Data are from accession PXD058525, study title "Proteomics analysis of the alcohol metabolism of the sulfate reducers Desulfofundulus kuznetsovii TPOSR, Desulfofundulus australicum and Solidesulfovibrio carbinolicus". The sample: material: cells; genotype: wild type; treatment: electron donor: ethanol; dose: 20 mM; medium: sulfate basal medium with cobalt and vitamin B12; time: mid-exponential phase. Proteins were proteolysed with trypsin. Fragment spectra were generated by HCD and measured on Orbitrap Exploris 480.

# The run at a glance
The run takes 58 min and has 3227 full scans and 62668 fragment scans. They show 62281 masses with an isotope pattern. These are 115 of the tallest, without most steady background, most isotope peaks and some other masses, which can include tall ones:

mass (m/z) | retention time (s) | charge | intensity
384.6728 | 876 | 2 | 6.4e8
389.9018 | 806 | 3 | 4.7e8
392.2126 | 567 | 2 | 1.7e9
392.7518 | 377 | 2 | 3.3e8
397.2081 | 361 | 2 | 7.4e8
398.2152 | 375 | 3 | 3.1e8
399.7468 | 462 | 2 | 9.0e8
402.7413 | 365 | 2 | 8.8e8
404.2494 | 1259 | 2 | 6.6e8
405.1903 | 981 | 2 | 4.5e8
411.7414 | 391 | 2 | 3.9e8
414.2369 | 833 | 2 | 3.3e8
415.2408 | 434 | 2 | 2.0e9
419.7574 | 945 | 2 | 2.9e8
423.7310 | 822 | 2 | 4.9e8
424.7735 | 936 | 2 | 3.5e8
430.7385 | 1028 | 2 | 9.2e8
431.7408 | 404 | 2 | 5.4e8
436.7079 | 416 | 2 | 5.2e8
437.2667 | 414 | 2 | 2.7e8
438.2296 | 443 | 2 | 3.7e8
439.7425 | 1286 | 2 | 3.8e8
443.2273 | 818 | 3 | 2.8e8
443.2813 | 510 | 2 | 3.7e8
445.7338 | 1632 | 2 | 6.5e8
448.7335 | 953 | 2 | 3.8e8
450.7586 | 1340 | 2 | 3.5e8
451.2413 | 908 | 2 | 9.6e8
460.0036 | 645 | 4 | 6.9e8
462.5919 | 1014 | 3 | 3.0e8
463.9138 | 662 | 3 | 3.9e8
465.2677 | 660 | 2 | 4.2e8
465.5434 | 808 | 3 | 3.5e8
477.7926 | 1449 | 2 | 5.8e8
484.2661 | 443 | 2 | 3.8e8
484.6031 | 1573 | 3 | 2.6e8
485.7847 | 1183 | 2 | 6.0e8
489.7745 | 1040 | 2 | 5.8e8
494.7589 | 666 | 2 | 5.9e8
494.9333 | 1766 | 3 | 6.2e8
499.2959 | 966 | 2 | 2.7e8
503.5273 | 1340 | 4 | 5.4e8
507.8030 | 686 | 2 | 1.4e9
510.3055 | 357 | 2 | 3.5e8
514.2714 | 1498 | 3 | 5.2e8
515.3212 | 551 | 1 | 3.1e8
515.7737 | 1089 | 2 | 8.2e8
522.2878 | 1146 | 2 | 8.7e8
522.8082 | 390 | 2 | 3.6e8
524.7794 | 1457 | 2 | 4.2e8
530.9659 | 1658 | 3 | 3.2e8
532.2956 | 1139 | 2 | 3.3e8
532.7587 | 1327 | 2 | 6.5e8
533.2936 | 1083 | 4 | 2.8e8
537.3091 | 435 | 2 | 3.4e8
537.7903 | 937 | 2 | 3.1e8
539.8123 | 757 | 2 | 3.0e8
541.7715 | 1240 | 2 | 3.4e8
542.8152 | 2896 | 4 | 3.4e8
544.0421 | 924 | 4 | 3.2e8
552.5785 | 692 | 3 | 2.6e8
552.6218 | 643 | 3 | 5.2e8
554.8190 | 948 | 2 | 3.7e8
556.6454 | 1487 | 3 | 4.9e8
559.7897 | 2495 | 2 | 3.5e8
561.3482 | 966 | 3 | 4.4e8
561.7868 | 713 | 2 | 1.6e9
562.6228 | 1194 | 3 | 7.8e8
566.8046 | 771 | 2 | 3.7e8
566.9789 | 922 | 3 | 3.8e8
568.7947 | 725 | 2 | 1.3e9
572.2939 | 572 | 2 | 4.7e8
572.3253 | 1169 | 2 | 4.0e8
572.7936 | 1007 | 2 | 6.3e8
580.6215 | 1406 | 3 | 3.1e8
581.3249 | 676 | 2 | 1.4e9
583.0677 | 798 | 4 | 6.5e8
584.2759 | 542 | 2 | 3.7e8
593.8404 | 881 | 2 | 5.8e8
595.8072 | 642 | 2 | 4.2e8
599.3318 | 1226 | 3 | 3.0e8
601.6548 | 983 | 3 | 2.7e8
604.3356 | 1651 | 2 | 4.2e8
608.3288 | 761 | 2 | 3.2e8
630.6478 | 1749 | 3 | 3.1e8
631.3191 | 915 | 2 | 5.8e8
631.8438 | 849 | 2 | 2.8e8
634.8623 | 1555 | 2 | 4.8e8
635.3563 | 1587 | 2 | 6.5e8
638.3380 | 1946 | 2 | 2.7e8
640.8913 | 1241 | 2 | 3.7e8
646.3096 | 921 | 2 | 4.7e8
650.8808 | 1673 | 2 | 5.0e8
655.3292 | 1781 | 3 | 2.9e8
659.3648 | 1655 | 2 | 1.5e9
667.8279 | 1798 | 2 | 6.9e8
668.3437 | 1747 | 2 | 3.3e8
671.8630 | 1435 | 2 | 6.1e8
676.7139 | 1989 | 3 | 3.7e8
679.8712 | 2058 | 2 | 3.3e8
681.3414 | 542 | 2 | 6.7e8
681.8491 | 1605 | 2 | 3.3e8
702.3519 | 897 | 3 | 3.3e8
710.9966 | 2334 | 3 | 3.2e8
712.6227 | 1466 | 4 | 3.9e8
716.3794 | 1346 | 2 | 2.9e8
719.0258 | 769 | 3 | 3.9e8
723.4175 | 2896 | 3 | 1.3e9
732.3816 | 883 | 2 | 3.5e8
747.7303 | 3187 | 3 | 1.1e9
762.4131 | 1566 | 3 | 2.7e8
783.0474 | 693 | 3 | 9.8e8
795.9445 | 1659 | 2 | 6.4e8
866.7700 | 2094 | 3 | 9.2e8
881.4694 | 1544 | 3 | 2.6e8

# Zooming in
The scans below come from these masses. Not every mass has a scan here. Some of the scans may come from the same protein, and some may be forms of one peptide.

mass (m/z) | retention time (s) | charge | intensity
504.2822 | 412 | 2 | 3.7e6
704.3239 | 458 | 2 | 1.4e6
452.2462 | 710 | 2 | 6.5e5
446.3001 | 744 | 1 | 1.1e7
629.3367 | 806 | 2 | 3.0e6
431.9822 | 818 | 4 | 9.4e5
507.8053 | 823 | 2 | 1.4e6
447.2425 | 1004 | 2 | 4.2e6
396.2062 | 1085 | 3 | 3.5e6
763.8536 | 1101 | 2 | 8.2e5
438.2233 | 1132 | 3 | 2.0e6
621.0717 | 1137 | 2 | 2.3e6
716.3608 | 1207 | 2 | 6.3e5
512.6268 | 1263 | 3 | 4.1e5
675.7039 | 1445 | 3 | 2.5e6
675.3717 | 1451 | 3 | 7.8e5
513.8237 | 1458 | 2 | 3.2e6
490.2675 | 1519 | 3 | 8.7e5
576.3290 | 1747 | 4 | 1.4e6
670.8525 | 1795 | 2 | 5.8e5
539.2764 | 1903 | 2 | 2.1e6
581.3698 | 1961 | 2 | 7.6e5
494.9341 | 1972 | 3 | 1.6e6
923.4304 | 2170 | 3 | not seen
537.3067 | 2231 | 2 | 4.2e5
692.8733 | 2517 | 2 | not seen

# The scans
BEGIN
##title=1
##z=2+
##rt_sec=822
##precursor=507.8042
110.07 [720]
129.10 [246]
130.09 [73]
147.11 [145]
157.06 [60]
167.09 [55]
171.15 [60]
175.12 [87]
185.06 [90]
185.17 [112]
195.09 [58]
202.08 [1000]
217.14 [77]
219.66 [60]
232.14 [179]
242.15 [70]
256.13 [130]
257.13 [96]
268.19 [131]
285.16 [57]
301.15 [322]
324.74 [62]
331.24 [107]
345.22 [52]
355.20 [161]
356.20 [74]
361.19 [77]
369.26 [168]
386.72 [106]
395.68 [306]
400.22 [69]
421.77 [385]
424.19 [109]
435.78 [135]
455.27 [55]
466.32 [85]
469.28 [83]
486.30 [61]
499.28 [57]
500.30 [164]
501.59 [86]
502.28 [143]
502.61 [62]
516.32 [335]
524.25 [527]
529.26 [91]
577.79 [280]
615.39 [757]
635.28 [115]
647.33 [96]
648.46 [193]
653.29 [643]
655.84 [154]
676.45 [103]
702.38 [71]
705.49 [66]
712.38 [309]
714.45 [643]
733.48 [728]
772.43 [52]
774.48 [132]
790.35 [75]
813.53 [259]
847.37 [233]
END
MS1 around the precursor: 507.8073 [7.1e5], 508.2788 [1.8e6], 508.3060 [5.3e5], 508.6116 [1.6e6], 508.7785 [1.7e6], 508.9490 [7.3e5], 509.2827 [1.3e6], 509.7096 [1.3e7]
Explained peaks: 129.10 y1-H2O, 130.09 y1-NH3, 147.11 y1, 185.06 b2-NH3, 202.08 b2, 257.13 int. GQA, 285.16 int. VGQ, 301.15 b3, 331.24 y3, 356.20 int. VGQA, 400.22 b4, 516.32 y5, 615.39 y6, 714.45 y7, 813.53 y8
ID: SNVVVGQAIK
P(correct): 0.99
Looks chimeric with: VLRPPIGHEYEGR, 3+, precursor 508.28. Ions: 175.12 y1, 232.14 y2, 361.19 y3, 369.26 b3, 466.32 b4, 524.25 y4, 653.29 y5, 676.45 b6, 733.48 b7, 790.35 y6, 847.37 y7

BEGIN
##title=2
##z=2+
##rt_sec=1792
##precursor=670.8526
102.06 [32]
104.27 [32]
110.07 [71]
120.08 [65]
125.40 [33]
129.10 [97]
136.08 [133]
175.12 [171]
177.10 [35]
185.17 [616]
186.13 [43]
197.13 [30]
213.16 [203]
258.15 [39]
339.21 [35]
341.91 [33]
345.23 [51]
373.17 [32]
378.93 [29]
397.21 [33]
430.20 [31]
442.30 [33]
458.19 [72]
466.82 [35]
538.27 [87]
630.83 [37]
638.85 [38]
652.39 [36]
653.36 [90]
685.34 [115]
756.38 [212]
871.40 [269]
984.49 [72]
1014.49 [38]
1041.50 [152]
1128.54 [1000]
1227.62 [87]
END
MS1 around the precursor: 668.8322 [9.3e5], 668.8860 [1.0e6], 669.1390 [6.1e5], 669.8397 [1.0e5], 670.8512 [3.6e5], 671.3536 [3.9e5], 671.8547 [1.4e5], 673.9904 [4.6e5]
Explained peaks: 102.06 immonium E, 120.08 immonium F, 136.08 immonium Y, 175.12 y1, 185.17 a2, 213.16 b2, 258.15 int. SGL, 339.21 b4-H2O, 373.17 int. SGLD, 538.27 y4, 685.34 y5, 756.38 y6, 871.40 y7, 984.49 y8, 1041.50 y9, 1128.54 y10, 1227.62 y11
ID: IVSGLDAFYAER
P(correct): 0.99

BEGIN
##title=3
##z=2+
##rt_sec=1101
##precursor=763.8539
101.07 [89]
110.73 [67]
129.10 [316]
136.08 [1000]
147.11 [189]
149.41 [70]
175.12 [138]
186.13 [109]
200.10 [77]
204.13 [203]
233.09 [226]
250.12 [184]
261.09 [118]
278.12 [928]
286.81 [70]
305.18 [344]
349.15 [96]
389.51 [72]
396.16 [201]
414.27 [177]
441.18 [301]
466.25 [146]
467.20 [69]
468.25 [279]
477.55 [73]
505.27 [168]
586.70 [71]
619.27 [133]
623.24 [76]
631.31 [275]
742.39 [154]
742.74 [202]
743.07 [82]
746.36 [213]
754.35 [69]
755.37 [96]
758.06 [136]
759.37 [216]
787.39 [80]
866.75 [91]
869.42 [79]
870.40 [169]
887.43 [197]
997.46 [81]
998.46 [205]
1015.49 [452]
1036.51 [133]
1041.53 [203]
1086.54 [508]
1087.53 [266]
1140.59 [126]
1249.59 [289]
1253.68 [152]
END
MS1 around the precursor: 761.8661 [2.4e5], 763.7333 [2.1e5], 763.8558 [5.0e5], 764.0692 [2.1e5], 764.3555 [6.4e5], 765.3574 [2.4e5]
Explained peaks: 101.07 immonium Q, 129.10 y1-H2O, 136.08 immonium Y, 147.11 y1, 186.13 y2-H2O, 200.10 int. AQ, 204.13 y2, 250.12 a2, 261.09 b2-NH3, 278.12 b2, 305.18 y3, 349.15 int. NYA, 441.18 b3, 468.25 y4, 631.31 y5, 759.37 y6, 869.42 y7-H2O, 870.40 y7-NH3, 887.43 y7, 998.46 y8-NH3, 1015.49 y8, 1086.54 y9, 1249.59 y10
ID: YNYAQQQYYTGK
P(correct): 0.99

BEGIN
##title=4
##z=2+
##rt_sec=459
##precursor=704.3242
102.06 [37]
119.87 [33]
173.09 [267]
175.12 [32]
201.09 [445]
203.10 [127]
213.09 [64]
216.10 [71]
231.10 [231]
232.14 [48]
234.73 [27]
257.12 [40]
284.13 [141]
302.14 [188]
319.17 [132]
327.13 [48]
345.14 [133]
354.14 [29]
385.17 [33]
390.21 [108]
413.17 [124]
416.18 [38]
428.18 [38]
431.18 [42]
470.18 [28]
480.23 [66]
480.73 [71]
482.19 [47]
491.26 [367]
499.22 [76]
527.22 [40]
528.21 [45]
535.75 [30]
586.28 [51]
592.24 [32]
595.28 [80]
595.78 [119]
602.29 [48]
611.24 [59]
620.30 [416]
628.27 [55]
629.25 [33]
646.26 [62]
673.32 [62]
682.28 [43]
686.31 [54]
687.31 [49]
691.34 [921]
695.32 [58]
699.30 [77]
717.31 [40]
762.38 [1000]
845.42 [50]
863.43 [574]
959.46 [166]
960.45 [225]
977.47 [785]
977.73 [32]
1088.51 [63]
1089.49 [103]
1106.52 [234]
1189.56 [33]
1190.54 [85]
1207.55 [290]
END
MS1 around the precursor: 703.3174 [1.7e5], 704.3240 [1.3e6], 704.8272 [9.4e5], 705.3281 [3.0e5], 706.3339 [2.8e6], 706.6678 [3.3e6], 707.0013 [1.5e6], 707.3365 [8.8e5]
Explained peaks: 102.06 immonium E, 173.09 a2, 175.12 y1, 201.09 b2, 203.10 int. ET-CO, 213.09 int. ET-H2O, 216.10 int. NT, 231.10 int. ET, 232.14 y2, 284.13 b3-H2O, 302.14 b3, 319.17 y3, 327.13 int. TEN-H2O, 345.14 int. TEN, 390.21 y4, 413.17 b4-H2O, 416.18 int. ENTA, 431.18 b4, 480.23 y10-H2O++, 480.73 y10-NH3++, 491.26 y5, 527.22 b5-H2O, 595.28 y12-H2O++, 595.78 y12-NH3++, 602.29 y6-H2O, 620.30 y6, 628.27 b6-H2O, 629.25 b6-NH3, 646.26 b6, 673.32 y7-H2O, 691.34 y7, 695.32 parent-H2O++, 699.30 b7-H2O, 717.31 b7, 762.38 y8, 845.42 y9-H2O, 863.43 y9, 959.46 y10-H2O, 960.45 y10-NH3, 977.47 y10, 1088.51 y11-H2O, 1089.49 y11-NH3, 1106.52 y11, 1189.56 y12-H2O, 1190.54 y12-NH3, 1207.55 y12
ID: AETENTAAETASGR
P(correct): 0.99

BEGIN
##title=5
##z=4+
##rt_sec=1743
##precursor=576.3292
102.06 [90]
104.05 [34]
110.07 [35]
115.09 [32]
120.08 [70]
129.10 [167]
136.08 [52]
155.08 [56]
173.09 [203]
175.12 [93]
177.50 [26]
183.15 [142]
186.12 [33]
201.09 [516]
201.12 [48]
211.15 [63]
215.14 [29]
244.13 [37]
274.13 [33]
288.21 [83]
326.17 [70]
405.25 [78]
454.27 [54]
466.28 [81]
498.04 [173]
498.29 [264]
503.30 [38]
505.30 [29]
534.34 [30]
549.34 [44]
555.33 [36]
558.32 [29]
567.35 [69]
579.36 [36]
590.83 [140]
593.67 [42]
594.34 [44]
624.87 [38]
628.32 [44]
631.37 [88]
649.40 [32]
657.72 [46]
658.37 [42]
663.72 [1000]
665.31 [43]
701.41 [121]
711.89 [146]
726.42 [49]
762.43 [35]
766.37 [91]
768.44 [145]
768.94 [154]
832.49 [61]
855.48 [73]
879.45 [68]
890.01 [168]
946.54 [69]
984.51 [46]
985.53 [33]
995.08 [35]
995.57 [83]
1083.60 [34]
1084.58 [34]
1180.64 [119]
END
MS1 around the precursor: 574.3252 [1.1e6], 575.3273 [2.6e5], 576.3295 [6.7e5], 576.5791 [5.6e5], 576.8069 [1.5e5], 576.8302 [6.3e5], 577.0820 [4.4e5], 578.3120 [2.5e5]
Explained peaks: 102.06 immonium E, 120.08 immonium F, 136.08 immonium Y, 173.09 a2, 175.12 y1, 183.15 int. IP-CO, 186.12 int. GK, 201.09 b2, 211.15 int. IP, 244.13 int. DK, 326.17 int. PLD, 405.25 int. LYK, 454.27 int. PLDK, 466.28 y3, 498.04 y17++++, 498.29 y17++++ isotope, 555.33 y14+++, 579.36 y4, 590.83 y9++, 593.67 y15+++, 631.37 y16+++, 663.72 y17+++, 701.41 y18+++, 711.89 y12++, 768.44 y13++, 768.94 y13++ isotope, 832.49 y14++, 855.48 y6, 890.01 y15++, 946.54 y16++, 984.51 y7, 995.08 y17++, 995.57 y17++ isotope, 1083.60 y8, 1180.64 y9
ID: AEIPLDKLGGKPVEEFLYKR
P(correct): 0.99

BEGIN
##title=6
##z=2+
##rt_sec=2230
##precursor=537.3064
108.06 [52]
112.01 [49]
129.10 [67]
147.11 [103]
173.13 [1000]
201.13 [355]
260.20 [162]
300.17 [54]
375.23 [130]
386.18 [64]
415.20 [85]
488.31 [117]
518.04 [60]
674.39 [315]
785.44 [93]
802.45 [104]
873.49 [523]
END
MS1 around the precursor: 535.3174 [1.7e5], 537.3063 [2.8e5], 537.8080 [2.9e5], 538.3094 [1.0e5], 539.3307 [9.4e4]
Explained peaks: 129.10 y1-H2O, 147.11 y1, 173.13 a2, 201.13 b2, 260.20 y2, 300.17 int. WL, 375.23 y3, 488.31 y4, 674.39 y5, 785.44 y6-NH3, 802.45 y6, 873.49 y7
ID: SLAQWLDLK
P(correct): 0.99

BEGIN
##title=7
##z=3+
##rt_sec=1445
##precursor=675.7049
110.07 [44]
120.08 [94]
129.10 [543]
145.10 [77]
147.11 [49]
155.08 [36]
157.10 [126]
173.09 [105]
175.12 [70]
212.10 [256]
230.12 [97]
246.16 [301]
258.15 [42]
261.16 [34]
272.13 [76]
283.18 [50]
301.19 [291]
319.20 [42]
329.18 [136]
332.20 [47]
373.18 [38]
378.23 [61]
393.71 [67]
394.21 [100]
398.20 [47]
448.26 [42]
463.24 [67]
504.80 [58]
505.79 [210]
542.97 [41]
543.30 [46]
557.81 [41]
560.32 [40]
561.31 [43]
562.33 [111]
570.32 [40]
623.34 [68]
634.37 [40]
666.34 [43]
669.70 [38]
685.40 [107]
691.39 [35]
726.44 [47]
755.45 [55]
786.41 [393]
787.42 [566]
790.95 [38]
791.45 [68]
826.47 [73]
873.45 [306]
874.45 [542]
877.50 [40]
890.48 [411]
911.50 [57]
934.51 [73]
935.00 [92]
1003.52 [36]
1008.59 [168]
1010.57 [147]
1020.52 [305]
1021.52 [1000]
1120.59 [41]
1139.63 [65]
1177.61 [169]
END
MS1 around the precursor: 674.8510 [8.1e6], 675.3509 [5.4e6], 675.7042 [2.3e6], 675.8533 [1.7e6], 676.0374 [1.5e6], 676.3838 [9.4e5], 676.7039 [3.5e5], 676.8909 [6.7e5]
Explained peaks: 110.07 immonium H, 129.10 a2, 147.11 y1, 157.10 b2, 272.13 b3, 301.19 y3-H2O, 319.20 y3, 373.18 b4, 378.23 y7++, 504.80 y10++, 561.31 y11-H2O++, 570.32 y11++, 623.34 y18+++, 634.37 y12++, 669.70 parent-NH3+++, 726.44 y14++, 755.45 y7, 790.95 y15++, 791.45 y15++ isotope, 826.47 y16++, 934.51 y18++, 935.00 y18++ isotope, 1008.59 y10, 1139.63 y11
ID: GVDTAEALKMPGVHSVITAK as its M+1 isotope
P(correct): 0.99

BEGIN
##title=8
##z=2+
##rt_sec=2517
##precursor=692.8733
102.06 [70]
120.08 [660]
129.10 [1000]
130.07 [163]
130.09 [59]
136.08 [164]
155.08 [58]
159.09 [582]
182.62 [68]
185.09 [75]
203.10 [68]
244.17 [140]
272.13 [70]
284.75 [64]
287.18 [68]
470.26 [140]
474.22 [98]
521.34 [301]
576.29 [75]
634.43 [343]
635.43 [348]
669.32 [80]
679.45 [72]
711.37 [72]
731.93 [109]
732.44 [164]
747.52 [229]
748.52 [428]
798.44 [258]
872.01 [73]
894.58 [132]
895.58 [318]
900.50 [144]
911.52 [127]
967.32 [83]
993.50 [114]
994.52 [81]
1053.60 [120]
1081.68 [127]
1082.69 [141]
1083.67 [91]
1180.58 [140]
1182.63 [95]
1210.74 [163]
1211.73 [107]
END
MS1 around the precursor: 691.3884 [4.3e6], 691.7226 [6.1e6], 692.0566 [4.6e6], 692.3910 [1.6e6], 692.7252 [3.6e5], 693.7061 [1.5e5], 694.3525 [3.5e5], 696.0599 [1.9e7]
Explained peaks: none made
ID: no peptide assigned

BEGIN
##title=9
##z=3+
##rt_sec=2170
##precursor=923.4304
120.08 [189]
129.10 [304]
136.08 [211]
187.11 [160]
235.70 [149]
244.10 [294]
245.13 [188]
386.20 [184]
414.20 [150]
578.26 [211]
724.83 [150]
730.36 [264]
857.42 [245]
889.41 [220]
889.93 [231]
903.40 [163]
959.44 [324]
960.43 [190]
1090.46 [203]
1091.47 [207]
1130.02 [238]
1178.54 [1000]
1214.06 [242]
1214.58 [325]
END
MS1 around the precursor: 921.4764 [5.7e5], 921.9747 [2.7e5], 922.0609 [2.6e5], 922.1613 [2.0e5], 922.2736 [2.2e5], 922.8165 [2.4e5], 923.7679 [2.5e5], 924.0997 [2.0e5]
Explained peaks: 120.08 immonium F, 136.08 immonium Y, 244.10 b3, 414.20 b5, 578.26 int. PFFAD, 730.36 y5, 889.41 y15++, 959.44 y8, 1090.46 y9, 1091.47 y9 isotope
ID: GADVAPFFADPAKYEVMGGDYYTQR
P(correct): 0.90

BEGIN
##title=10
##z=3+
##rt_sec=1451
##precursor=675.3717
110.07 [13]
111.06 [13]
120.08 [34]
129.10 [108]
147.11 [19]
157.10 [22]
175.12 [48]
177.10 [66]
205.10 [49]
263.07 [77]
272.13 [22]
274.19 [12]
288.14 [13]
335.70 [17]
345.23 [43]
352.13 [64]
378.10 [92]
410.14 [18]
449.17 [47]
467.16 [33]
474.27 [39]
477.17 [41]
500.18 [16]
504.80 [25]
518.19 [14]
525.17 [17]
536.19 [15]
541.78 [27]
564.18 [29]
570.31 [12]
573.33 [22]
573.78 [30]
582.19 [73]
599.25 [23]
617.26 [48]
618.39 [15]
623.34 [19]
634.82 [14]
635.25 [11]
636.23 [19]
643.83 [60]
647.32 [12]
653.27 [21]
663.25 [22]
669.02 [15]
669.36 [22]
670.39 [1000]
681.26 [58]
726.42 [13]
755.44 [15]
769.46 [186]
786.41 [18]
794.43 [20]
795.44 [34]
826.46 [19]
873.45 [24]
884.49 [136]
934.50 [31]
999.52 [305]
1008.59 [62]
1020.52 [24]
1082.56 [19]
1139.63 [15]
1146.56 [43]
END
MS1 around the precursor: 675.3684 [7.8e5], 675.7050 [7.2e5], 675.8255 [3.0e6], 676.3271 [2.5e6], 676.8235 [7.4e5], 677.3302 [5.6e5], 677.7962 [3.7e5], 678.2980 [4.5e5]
Explained peaks: 110.07 immonium H, 129.10 a2, 147.11 y1, 157.10 b2, 272.13 b3, 504.80 y10++, 570.31 y11++, 618.39 y6, 623.34 y18+++, 669.36 parent-H2O+++, 726.42 y14++, 755.44 y7, 826.46 y16++, 934.50 y18++, 1008.59 y10, 1139.63 y11
ID: GVDTAEALKMPGVHSVITAK
P(correct): 0.90
Looks chimeric with: GFM[Oxidation]DDVPVEAVR, 2+, precursor 675.83. Ions: 175.12 y1, 205.10 b2, 345.23 y3, 352.13 b3, 467.16 b4, 474.27 y4, 573.33 y5, 582.19 b5, 670.39 y6, 681.26 b6, 769.46 y7, 884.49 y8, 999.52 y9

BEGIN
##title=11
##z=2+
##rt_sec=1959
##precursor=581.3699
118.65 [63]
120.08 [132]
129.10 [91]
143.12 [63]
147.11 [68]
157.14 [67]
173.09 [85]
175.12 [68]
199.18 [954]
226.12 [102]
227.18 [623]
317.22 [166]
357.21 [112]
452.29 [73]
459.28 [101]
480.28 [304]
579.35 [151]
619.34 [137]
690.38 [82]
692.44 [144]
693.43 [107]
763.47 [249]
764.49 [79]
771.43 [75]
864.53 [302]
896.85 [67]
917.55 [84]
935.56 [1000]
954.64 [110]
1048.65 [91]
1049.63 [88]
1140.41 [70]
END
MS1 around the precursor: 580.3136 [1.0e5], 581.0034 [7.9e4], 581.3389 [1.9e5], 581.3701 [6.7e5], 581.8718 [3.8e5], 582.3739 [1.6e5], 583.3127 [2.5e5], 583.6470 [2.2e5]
Explained peaks: 129.10 y1-H2O, 147.11 y1, 173.09 int. AT, 199.18 a2, 227.18 b2, 317.22 y3, 357.21 int. LATA, 452.29 b5-H2O, 459.28 y9-H2O++, 480.28 y4, 579.35 y5, 692.44 y6, 763.47 y7, 864.53 y8, 917.55 y9-H2O, 935.56 y9, 1048.65 y10
ID: LLATALVYGIK
P(correct): 0.99

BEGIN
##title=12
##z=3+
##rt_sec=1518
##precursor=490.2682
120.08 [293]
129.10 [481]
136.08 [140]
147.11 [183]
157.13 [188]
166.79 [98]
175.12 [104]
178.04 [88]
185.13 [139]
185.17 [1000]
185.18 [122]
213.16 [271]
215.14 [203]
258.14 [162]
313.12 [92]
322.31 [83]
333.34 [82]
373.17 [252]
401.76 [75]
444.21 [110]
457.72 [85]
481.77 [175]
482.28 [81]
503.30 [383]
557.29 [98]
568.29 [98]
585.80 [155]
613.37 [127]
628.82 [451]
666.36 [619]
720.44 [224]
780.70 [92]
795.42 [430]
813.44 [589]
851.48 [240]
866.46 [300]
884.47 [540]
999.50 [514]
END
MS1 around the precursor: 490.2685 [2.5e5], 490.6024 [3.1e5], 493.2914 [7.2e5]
Compared with scan 2, this peptide measures about 128.09 Da heavier. The peaks in common include that scan's b2. Moved by the same mass: that scan's y5 to 813.44 (y6 here), y6 to 884.47 (y7 here), y7 to 999.50 (y8 here).
Explained peaks: 120.08 immonium F, 129.10 y1-H2O, 136.08 immonium Y, 147.11 y1, 185.17 a2, 213.16 b2, 258.14 int. SGL, 373.17 int. SGLD, 503.30 y4, 628.82 y11++, 795.42 y6-H2O, 813.44 y6, 866.46 y7-H2O, 884.47 y7, 999.50 y8
ID: IVSGLDAFYAERK
P(correct): 0.99

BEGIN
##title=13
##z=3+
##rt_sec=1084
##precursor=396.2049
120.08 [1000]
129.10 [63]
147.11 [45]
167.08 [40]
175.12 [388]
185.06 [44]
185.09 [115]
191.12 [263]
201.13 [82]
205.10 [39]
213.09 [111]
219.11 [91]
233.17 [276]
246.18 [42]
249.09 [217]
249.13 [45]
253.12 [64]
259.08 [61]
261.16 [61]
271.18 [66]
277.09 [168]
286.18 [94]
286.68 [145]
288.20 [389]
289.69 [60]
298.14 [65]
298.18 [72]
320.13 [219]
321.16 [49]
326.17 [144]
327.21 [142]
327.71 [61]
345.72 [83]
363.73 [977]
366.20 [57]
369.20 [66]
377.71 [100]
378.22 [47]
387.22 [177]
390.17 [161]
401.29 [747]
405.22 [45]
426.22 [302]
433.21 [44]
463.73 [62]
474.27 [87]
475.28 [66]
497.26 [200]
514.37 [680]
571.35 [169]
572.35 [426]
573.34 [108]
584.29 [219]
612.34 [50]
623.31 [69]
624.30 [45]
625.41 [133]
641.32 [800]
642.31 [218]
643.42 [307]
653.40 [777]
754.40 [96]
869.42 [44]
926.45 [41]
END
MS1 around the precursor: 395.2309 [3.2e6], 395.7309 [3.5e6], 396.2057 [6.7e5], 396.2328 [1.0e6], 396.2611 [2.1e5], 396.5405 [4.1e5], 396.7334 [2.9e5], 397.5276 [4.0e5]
Explained peaks: 120.08 immonium F, 175.12 y1, 233.17 a2, 249.13 y5++, 261.16 b2, 320.13 int. FGD, 321.16 y7++, 369.20 y3, 405.22 a4, 426.22 y4, 433.21 b4, 463.73 y10++, 497.26 y5, 584.29 y6, 623.31 y7-H2O, 641.32 y7, 754.40 y8, 869.42 y9, 926.45 y10
ID: LFGDIGSAGGHR
P(correct): 0.99

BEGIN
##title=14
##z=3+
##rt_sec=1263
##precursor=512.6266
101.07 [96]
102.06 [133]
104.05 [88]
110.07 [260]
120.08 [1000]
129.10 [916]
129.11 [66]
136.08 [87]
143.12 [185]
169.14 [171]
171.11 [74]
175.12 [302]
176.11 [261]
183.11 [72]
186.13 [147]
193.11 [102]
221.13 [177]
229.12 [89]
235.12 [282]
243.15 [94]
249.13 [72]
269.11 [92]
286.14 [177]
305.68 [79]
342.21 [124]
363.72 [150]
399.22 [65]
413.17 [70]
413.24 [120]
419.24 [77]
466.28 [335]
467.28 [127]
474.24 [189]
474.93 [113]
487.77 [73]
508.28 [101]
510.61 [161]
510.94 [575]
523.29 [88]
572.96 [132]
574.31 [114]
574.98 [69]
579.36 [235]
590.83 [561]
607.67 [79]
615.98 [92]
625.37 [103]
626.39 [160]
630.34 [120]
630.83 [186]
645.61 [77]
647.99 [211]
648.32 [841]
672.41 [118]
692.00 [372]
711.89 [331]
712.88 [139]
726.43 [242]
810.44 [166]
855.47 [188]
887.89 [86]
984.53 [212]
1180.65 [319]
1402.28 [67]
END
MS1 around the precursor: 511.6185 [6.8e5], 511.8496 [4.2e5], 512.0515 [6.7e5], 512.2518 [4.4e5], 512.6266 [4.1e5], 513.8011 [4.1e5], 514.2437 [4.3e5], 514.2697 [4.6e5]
Compared with scan 5, this peptide measures about 766.43 Da lighter. Shared peaks include that scan's y1, y3, y4, y6, y7, y9, y9++ and y12++.
Explained peaks: 102.06 immonium E, 120.08 immonium F, 129.11 immonium R, 136.08 immonium Y, 143.12 a2, 171.11 b2, 175.12 y1, 243.15 int. GGK, 363.72 y5++, 419.24 y6-H2O++, 466.28 y3, 474.93 y12+++, 579.36 y4, 590.83 y9++, 711.89 y12++, 726.43 y5, 810.44 b8, 855.47 y6, 984.53 y7, 1180.65 y9
ID: LGGKPVEEFLYKR
P(correct): 0.99

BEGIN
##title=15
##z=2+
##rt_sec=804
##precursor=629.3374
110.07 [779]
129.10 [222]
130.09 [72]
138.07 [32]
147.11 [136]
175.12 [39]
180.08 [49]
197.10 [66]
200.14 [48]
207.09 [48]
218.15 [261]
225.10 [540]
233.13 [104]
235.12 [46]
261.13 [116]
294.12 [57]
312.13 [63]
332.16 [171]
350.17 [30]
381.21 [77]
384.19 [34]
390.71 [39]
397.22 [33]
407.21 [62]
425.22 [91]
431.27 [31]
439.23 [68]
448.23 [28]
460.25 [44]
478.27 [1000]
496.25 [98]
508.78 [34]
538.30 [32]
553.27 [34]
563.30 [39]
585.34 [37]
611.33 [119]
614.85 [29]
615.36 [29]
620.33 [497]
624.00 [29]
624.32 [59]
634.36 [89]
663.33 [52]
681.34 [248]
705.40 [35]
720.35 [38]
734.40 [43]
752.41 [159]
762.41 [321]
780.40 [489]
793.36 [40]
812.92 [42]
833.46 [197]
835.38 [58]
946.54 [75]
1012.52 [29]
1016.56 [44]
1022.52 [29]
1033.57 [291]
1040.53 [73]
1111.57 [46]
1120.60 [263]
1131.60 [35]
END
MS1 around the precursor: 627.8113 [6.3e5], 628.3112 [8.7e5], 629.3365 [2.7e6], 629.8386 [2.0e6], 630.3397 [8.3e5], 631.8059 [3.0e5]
Explained peaks: 110.07 immonium H, 129.10 y1-H2O, 130.09 y1-NH3, 147.11 y1, 197.10 a2, 200.14 y2-H2O, 207.09 b2-H2O, 218.15 y2, 225.10 b2, 233.13 int. PY-CO, 261.13 int. PY, 294.12 b3-H2O, 312.13 b3, 332.16 b8-H2O++, 381.21 y3, 390.71 b9++, 397.22 a4, 407.21 b4-H2O, 425.22 b4, 439.23 b10++, 478.27 y4, 496.25 b5, 508.78 y11-NH3++, 553.27 b6, 620.33 parent-H2O++, 624.32 b7, 634.36 y6, 663.33 b8-H2O, 681.34 b8, 705.40 y7, 752.41 a9, 780.40 b9, 833.46 y9, 946.54 y10, 1016.56 y11-NH3, 1022.52 b11-H2O, 1033.57 y11, 1040.53 b11, 1111.57 b12, 1120.60 y12
ID: HSSLAGAGVPYAK
P(correct): 0.99

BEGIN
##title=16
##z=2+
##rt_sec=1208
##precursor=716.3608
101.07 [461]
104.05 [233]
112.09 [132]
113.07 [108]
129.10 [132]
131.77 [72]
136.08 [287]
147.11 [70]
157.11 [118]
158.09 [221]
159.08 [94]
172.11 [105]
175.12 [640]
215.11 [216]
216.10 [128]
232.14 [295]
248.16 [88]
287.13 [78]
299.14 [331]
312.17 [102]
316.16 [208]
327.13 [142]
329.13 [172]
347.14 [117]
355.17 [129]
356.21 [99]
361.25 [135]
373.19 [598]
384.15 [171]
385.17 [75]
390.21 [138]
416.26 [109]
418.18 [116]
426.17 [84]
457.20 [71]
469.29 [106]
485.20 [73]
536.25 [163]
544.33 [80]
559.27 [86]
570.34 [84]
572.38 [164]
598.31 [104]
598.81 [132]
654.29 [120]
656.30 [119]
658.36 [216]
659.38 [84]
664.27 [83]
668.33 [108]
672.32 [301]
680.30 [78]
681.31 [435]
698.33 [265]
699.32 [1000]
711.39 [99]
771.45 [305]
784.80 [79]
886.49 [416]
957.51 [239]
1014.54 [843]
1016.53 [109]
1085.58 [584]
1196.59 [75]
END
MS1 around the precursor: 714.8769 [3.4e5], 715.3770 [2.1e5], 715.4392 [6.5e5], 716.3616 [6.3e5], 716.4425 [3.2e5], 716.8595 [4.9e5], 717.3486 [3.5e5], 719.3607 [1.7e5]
Explained peaks: 101.07 immonium Q, 104.05 immonium M, 112.09 immonium R-NH3, 157.11 y1-H2O, 158.09 y1-NH3, 175.12 y1, 215.11 y2-NH3, 232.14 y2, 329.13 b3-H2O, 347.14 b3, 416.26 y4, 418.18 b4, 544.33 y5, 598.31 y12-H2O++, 598.81 y12-NH3++, 658.36 y6, 771.45 y7, 886.49 y8, 957.51 y9, 1014.54 y10, 1085.58 y11, 1196.59 y12-NH3
ID: MSQAGADLNQAIGR
P(correct): 0.99

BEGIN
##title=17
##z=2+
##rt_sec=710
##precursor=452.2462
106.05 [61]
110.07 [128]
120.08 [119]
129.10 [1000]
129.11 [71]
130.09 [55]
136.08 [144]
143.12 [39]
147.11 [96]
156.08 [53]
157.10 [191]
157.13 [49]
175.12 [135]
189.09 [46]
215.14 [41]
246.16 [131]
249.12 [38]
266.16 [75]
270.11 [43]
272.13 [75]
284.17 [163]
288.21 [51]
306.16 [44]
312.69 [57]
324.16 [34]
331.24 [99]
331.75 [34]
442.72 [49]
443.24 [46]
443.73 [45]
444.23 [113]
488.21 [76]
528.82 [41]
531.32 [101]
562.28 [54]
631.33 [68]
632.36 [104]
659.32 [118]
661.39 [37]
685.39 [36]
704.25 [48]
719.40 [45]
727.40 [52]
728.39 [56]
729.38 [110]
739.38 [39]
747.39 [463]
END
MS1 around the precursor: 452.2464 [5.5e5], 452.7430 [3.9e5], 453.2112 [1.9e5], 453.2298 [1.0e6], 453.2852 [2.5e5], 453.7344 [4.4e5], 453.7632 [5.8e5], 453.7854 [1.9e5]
Compared with scan 10, the neutral mass is about 1120.62 Da lighter. Recurring here: scan 10's b2, b3 and y1. Moved by the same mass, divided by the ion's charge: that scan's y16++ to 266.16 (y5++ here).
Explained peaks: 129.10 a2, 130.09 y1-NH3, 147.11 y1, 157.10 b2, 266.16 y5++, 272.13 b3, 331.24 y3, 443.24 parent-H2O++, 443.73 parent-NH3++, 531.32 y5, 632.36 y6, 729.38 y7-H2O, 747.39 y7
ID: GVDTAEALK
P(correct): 0.95

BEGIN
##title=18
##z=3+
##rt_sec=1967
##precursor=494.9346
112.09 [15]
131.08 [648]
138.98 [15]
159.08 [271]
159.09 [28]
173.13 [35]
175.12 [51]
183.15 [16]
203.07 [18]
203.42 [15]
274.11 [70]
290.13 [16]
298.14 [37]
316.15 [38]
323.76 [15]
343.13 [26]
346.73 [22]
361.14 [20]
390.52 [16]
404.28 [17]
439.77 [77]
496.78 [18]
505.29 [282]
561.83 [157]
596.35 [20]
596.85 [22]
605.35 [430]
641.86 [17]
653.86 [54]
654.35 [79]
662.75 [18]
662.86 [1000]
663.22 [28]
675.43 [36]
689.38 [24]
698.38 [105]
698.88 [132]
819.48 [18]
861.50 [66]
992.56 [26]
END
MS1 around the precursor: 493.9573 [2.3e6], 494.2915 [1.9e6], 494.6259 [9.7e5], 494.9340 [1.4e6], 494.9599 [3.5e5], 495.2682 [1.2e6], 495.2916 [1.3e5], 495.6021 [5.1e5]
Explained peaks: none made
ID: no confident match

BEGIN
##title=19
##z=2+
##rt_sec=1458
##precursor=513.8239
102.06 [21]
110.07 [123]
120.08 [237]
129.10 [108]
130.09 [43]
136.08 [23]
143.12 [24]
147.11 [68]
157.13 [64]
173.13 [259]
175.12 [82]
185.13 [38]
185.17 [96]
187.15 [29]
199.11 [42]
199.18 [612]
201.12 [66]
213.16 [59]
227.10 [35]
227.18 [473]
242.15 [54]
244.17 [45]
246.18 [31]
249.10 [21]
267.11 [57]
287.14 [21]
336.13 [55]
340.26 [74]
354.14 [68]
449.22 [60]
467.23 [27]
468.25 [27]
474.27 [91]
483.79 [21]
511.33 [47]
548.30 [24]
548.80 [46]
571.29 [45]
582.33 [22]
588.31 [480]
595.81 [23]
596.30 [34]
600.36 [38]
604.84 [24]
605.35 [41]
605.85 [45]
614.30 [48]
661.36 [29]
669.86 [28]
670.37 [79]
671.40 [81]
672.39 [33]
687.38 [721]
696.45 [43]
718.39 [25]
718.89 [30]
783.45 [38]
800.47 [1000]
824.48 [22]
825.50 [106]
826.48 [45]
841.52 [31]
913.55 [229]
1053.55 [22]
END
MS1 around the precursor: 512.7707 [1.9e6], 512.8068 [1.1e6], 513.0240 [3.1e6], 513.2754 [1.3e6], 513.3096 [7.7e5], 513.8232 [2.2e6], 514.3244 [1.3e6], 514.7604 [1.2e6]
Explained peaks: 102.06 immonium E, 175.12 y1, 185.17 int. IV-CO, 199.18 a2, 213.16 int. IV, 227.18 b2, 287.14 y2-NH3, 340.26 b3, 474.27 y4, 571.29 y5-NH3, 588.31 y5, 687.38 y6, 783.45 y7-NH3, 800.47 y7, 913.55 y8
ID: ILIVNGIER
P(correct): 0.99

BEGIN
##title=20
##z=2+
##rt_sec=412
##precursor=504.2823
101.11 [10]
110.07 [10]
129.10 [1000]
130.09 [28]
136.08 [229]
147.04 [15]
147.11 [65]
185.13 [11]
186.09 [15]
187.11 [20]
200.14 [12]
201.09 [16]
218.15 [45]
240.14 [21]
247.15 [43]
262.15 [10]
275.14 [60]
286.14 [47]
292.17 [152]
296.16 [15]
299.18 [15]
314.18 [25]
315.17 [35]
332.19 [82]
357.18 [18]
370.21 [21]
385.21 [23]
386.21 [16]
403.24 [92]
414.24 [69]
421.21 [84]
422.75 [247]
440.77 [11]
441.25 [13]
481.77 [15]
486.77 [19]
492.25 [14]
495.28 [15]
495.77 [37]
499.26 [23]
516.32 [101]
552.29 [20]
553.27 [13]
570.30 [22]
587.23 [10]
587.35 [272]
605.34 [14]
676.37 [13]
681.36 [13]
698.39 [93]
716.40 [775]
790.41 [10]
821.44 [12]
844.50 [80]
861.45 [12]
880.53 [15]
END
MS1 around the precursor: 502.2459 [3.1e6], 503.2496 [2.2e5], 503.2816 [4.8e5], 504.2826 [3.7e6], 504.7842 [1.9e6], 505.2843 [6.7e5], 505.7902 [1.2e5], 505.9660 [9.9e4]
Explained peaks: 101.11 immonium K, 129.10 y1-H2O, 130.09 y1-NH3, 136.08 immonium Y, 147.11 y1, 185.13 int. AL, 186.09 int. AN, 200.14 y2-H2O, 201.09 int. EA, 218.15 y2, 275.14 b2-NH3, 292.17 b2, 296.16 int. EAL-H2O, 299.18 int. LAN, 314.18 int. EAL, 315.17 y3-NH3, 332.19 y3, 370.21 int. ALAN, 385.21 int. EALA, 386.21 y4-NH3, 403.24 y4, 414.24 y8-NH3++, 421.21 b3, 422.75 y8++, 492.25 b4, 495.28 parent-H2O++, 495.77 parent-NH3++, 516.32 y5, 587.35 y6, 605.34 b5, 676.37 b6, 698.39 y7-H2O, 716.40 y7, 790.41 b7, 844.50 y8, 861.45 b8
ID: YKEALANAK
P(correct): 0.99

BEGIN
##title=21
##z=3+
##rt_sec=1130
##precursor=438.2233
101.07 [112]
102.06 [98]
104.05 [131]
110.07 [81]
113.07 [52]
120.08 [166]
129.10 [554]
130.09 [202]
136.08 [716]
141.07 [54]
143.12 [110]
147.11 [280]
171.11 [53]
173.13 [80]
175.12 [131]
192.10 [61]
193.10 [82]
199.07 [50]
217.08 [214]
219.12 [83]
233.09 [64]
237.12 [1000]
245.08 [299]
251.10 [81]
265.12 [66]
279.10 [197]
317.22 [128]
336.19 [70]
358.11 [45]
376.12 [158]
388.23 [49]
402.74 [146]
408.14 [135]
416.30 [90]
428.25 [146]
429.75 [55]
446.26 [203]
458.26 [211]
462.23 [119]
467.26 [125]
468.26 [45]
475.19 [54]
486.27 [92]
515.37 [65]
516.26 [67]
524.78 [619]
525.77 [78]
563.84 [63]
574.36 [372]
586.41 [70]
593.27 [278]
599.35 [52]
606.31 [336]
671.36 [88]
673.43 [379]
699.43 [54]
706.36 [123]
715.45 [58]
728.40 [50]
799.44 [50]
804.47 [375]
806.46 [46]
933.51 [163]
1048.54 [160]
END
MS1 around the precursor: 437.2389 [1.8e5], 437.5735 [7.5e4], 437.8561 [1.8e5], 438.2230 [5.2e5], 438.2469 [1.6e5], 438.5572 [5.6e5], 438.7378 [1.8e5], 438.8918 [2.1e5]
Explained peaks: 102.06 immonium E, 104.05 immonium M, 129.10 y1-H2O, 130.09 y1-NH3, 136.08 immonium Y, 143.12 int. GL-CO, 147.11 y1, 171.11 int. GL, 217.08 int. DE-CO, 237.12 a2, 245.08 int. DE, 251.10 int. YD-CO, 265.12 b2, 279.10 int. YD, 317.22 y3, 358.11 int. DEM-H2O, 376.12 int. DEM, 402.74 y7++, 408.14 int. YDE, 428.25 y4-H2O, 446.26 y4, 458.26 y8-H2O++, 467.26 y8++, 516.26 y9-NH3++, 524.78 y9++, 574.36 y5, 606.31 y10++, 673.43 y6, 804.47 y7, 933.51 y8, 1048.54 y9
ID: TYDEMVKEGLK
P(correct): 0.99
Looks chimeric with: RLESIEAVIKR, 3+, precursor 438.60. Ions: 175.12 y1, 416.30 y3, 486.27 b4, 515.37 y4, 586.41 y5, 715.45 y6, 728.40 b6, 799.44 b7

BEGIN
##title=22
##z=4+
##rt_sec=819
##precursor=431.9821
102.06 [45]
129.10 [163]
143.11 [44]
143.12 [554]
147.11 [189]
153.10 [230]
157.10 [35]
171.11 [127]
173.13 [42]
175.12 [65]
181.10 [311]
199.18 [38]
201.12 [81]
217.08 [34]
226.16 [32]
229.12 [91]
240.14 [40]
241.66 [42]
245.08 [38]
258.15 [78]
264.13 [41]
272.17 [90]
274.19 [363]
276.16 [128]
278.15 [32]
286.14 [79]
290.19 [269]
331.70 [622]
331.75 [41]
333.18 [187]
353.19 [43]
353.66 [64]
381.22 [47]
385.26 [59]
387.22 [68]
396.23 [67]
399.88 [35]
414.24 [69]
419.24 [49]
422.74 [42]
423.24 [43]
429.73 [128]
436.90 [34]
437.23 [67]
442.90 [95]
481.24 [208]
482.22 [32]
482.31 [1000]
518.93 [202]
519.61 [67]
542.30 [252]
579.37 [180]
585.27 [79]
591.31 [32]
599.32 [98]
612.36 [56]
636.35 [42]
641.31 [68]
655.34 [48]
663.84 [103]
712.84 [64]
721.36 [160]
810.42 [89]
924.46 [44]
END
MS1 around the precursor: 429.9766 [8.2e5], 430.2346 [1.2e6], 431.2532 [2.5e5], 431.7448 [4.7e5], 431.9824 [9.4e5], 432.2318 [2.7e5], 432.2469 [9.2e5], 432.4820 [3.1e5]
Explained peaks: 102.06 immonium E, 143.12 a2, 153.10 b2-H2O, 171.11 b2, 175.12 y1, 274.19 y2, 399.88 y10+++, 429.73 y7++, 442.90 y11+++, 481.24 y12+++, 518.93 y13+++, 542.30 y9++, 585.27 int. PSRED, 599.32 y10++, 655.34 y11-NH3++, 663.84 y11++, 712.84 y12-NH3++, 721.36 y12++
ID: GLLDENPKPSREDVR
P(correct): 0.95

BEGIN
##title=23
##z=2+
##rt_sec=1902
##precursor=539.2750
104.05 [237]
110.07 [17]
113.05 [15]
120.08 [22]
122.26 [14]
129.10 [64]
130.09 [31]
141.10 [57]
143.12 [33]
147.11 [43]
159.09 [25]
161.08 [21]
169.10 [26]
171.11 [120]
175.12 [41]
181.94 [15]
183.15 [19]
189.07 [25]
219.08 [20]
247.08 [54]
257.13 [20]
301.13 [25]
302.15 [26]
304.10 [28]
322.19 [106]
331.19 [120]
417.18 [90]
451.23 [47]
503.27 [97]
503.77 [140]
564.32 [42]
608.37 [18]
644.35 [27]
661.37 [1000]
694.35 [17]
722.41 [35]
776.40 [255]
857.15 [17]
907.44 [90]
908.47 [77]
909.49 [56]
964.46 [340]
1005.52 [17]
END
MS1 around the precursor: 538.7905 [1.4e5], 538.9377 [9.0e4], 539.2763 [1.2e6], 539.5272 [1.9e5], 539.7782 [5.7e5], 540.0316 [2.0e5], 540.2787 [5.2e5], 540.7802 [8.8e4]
Explained peaks: 104.05 immonium M, 120.08 immonium F, 143.12 a2, 161.08 int. GM-CO, 171.11 b2, 175.12 y1, 189.07 int. GM, 219.08 int. MD-CO, 247.08 int. MD, 302.15 b3, 304.10 int. GMD, 322.19 y2, 331.19 y5++, 417.18 b4, 451.23 y3, 564.32 y4, 644.35 y5-NH3, 661.37 y5, 776.40 y6, 907.44 y7, 964.46 y8
ID: LGMDPLEFR
P(correct): 0.99

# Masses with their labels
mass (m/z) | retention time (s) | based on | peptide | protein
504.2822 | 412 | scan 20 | YKEALANAK | Aldehyde oxidoreductase (A0A4P6HNU9)
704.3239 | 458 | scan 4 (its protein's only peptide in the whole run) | AETENTAAETASGR | DUF4345 domain-containing protein (A0A4P6I0P5) (rests on one peptide)
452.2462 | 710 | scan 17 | GVDTAEALK | Aldehyde oxidoreductase (A0A4P6HNU9)
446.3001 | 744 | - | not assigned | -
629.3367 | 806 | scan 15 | HSSLAGAGVPYAK | Aldehyde oxidoreductase (A0A4P6HNU9)
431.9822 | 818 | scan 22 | GLLDENPKPSREDVR | Aldehyde oxidoreductase (A0A4P6HNU9)
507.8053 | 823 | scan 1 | SNVVVGQAIK | Aldehyde oxidoreductase (A0A4P6HNU9)
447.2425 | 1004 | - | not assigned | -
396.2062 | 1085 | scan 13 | LFGDIGSAGGHR | Phosphoesterase (A0A4P6HIM3)
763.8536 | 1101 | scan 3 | YNYAQQQYYTGK | Aldehyde oxidoreductase (A0A4P6HNU9)
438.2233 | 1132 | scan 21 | TYDEMVKEGLK | Aldehyde oxidoreductase (A0A4P6HNU9)
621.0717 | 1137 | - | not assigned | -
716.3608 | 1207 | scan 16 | MSQAGADLNQAIGR | Phosphoesterase (A0A4P6HIM3)
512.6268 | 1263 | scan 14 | LGGKPVEEFLYKR | Phosphoesterase (A0A4P6HIM3)
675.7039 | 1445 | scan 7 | GVDTAEALKMPGVHSVITAK as its M+1 isotope | Aldehyde oxidoreductase (A0A4P6HNU9)
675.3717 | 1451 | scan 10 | GVDTAEALKMPGVHSVITAK | Aldehyde oxidoreductase (A0A4P6HNU9)
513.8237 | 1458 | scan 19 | ILIVNGIER | Aldehyde oxidoreductase (A0A4P6HNU9)
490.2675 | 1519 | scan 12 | IVSGLDAFYAERK | Uncharacterized protein (A0A4V0YRD7)
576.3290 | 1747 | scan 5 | AEIPLDKLGGKPVEEFLYKR | Phosphoesterase (A0A4P6HIM3)
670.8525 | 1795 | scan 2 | IVSGLDAFYAER | Uncharacterized protein (A0A4V0YRD7)
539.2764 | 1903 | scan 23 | LGMDPLEFR | Aldehyde oxidoreductase (A0A4P6HNU9)
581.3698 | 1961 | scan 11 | LLATALVYGIK | Phosphoesterase (A0A4P6HIM3)
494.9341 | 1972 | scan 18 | not assigned | -
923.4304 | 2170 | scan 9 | GADVAPFFADPAKYEVMGGDYYTQR | Aldehyde oxidoreductase (A0A4P6HNU9)
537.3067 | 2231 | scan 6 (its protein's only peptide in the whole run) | SLAQWLDLK | Glutamate synthase (A0A4P6HK08) (rests on one peptide)
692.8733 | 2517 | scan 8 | not assigned | -

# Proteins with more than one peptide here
- Scans 1, 3, 7, 9, 10, 15, 17, 19, 20, 21, 22 and 23: 11 peptides of Aldehyde oxidoreductase (C3Y92_17455, A0A4P6HNU9, Solidesulfovibrio carbinolicus). These scans cover residues 5-13, 113-127, 223-242, 339-363, 449-460, 557-565, 598-606, 702-711, 730-740 and 830-842 of its 910 residues.
- Scans 2 and 12: 2 peptides of Uncharacterized protein (C3Y92_04945, A0A4V0YRD7, Solidesulfovibrio carbinolicus). These scans cover residues 103-115 of its 150 residues.
- Scans 5, 11, 13, 14 and 16: 5 peptides of Phosphoesterase (C3Y92_02905, A0A4P6HIM3, Solidesulfovibrio carbinolicus). These scans cover residues 7-20, 155-165, 285-296 and 301-320 of its 359 residues.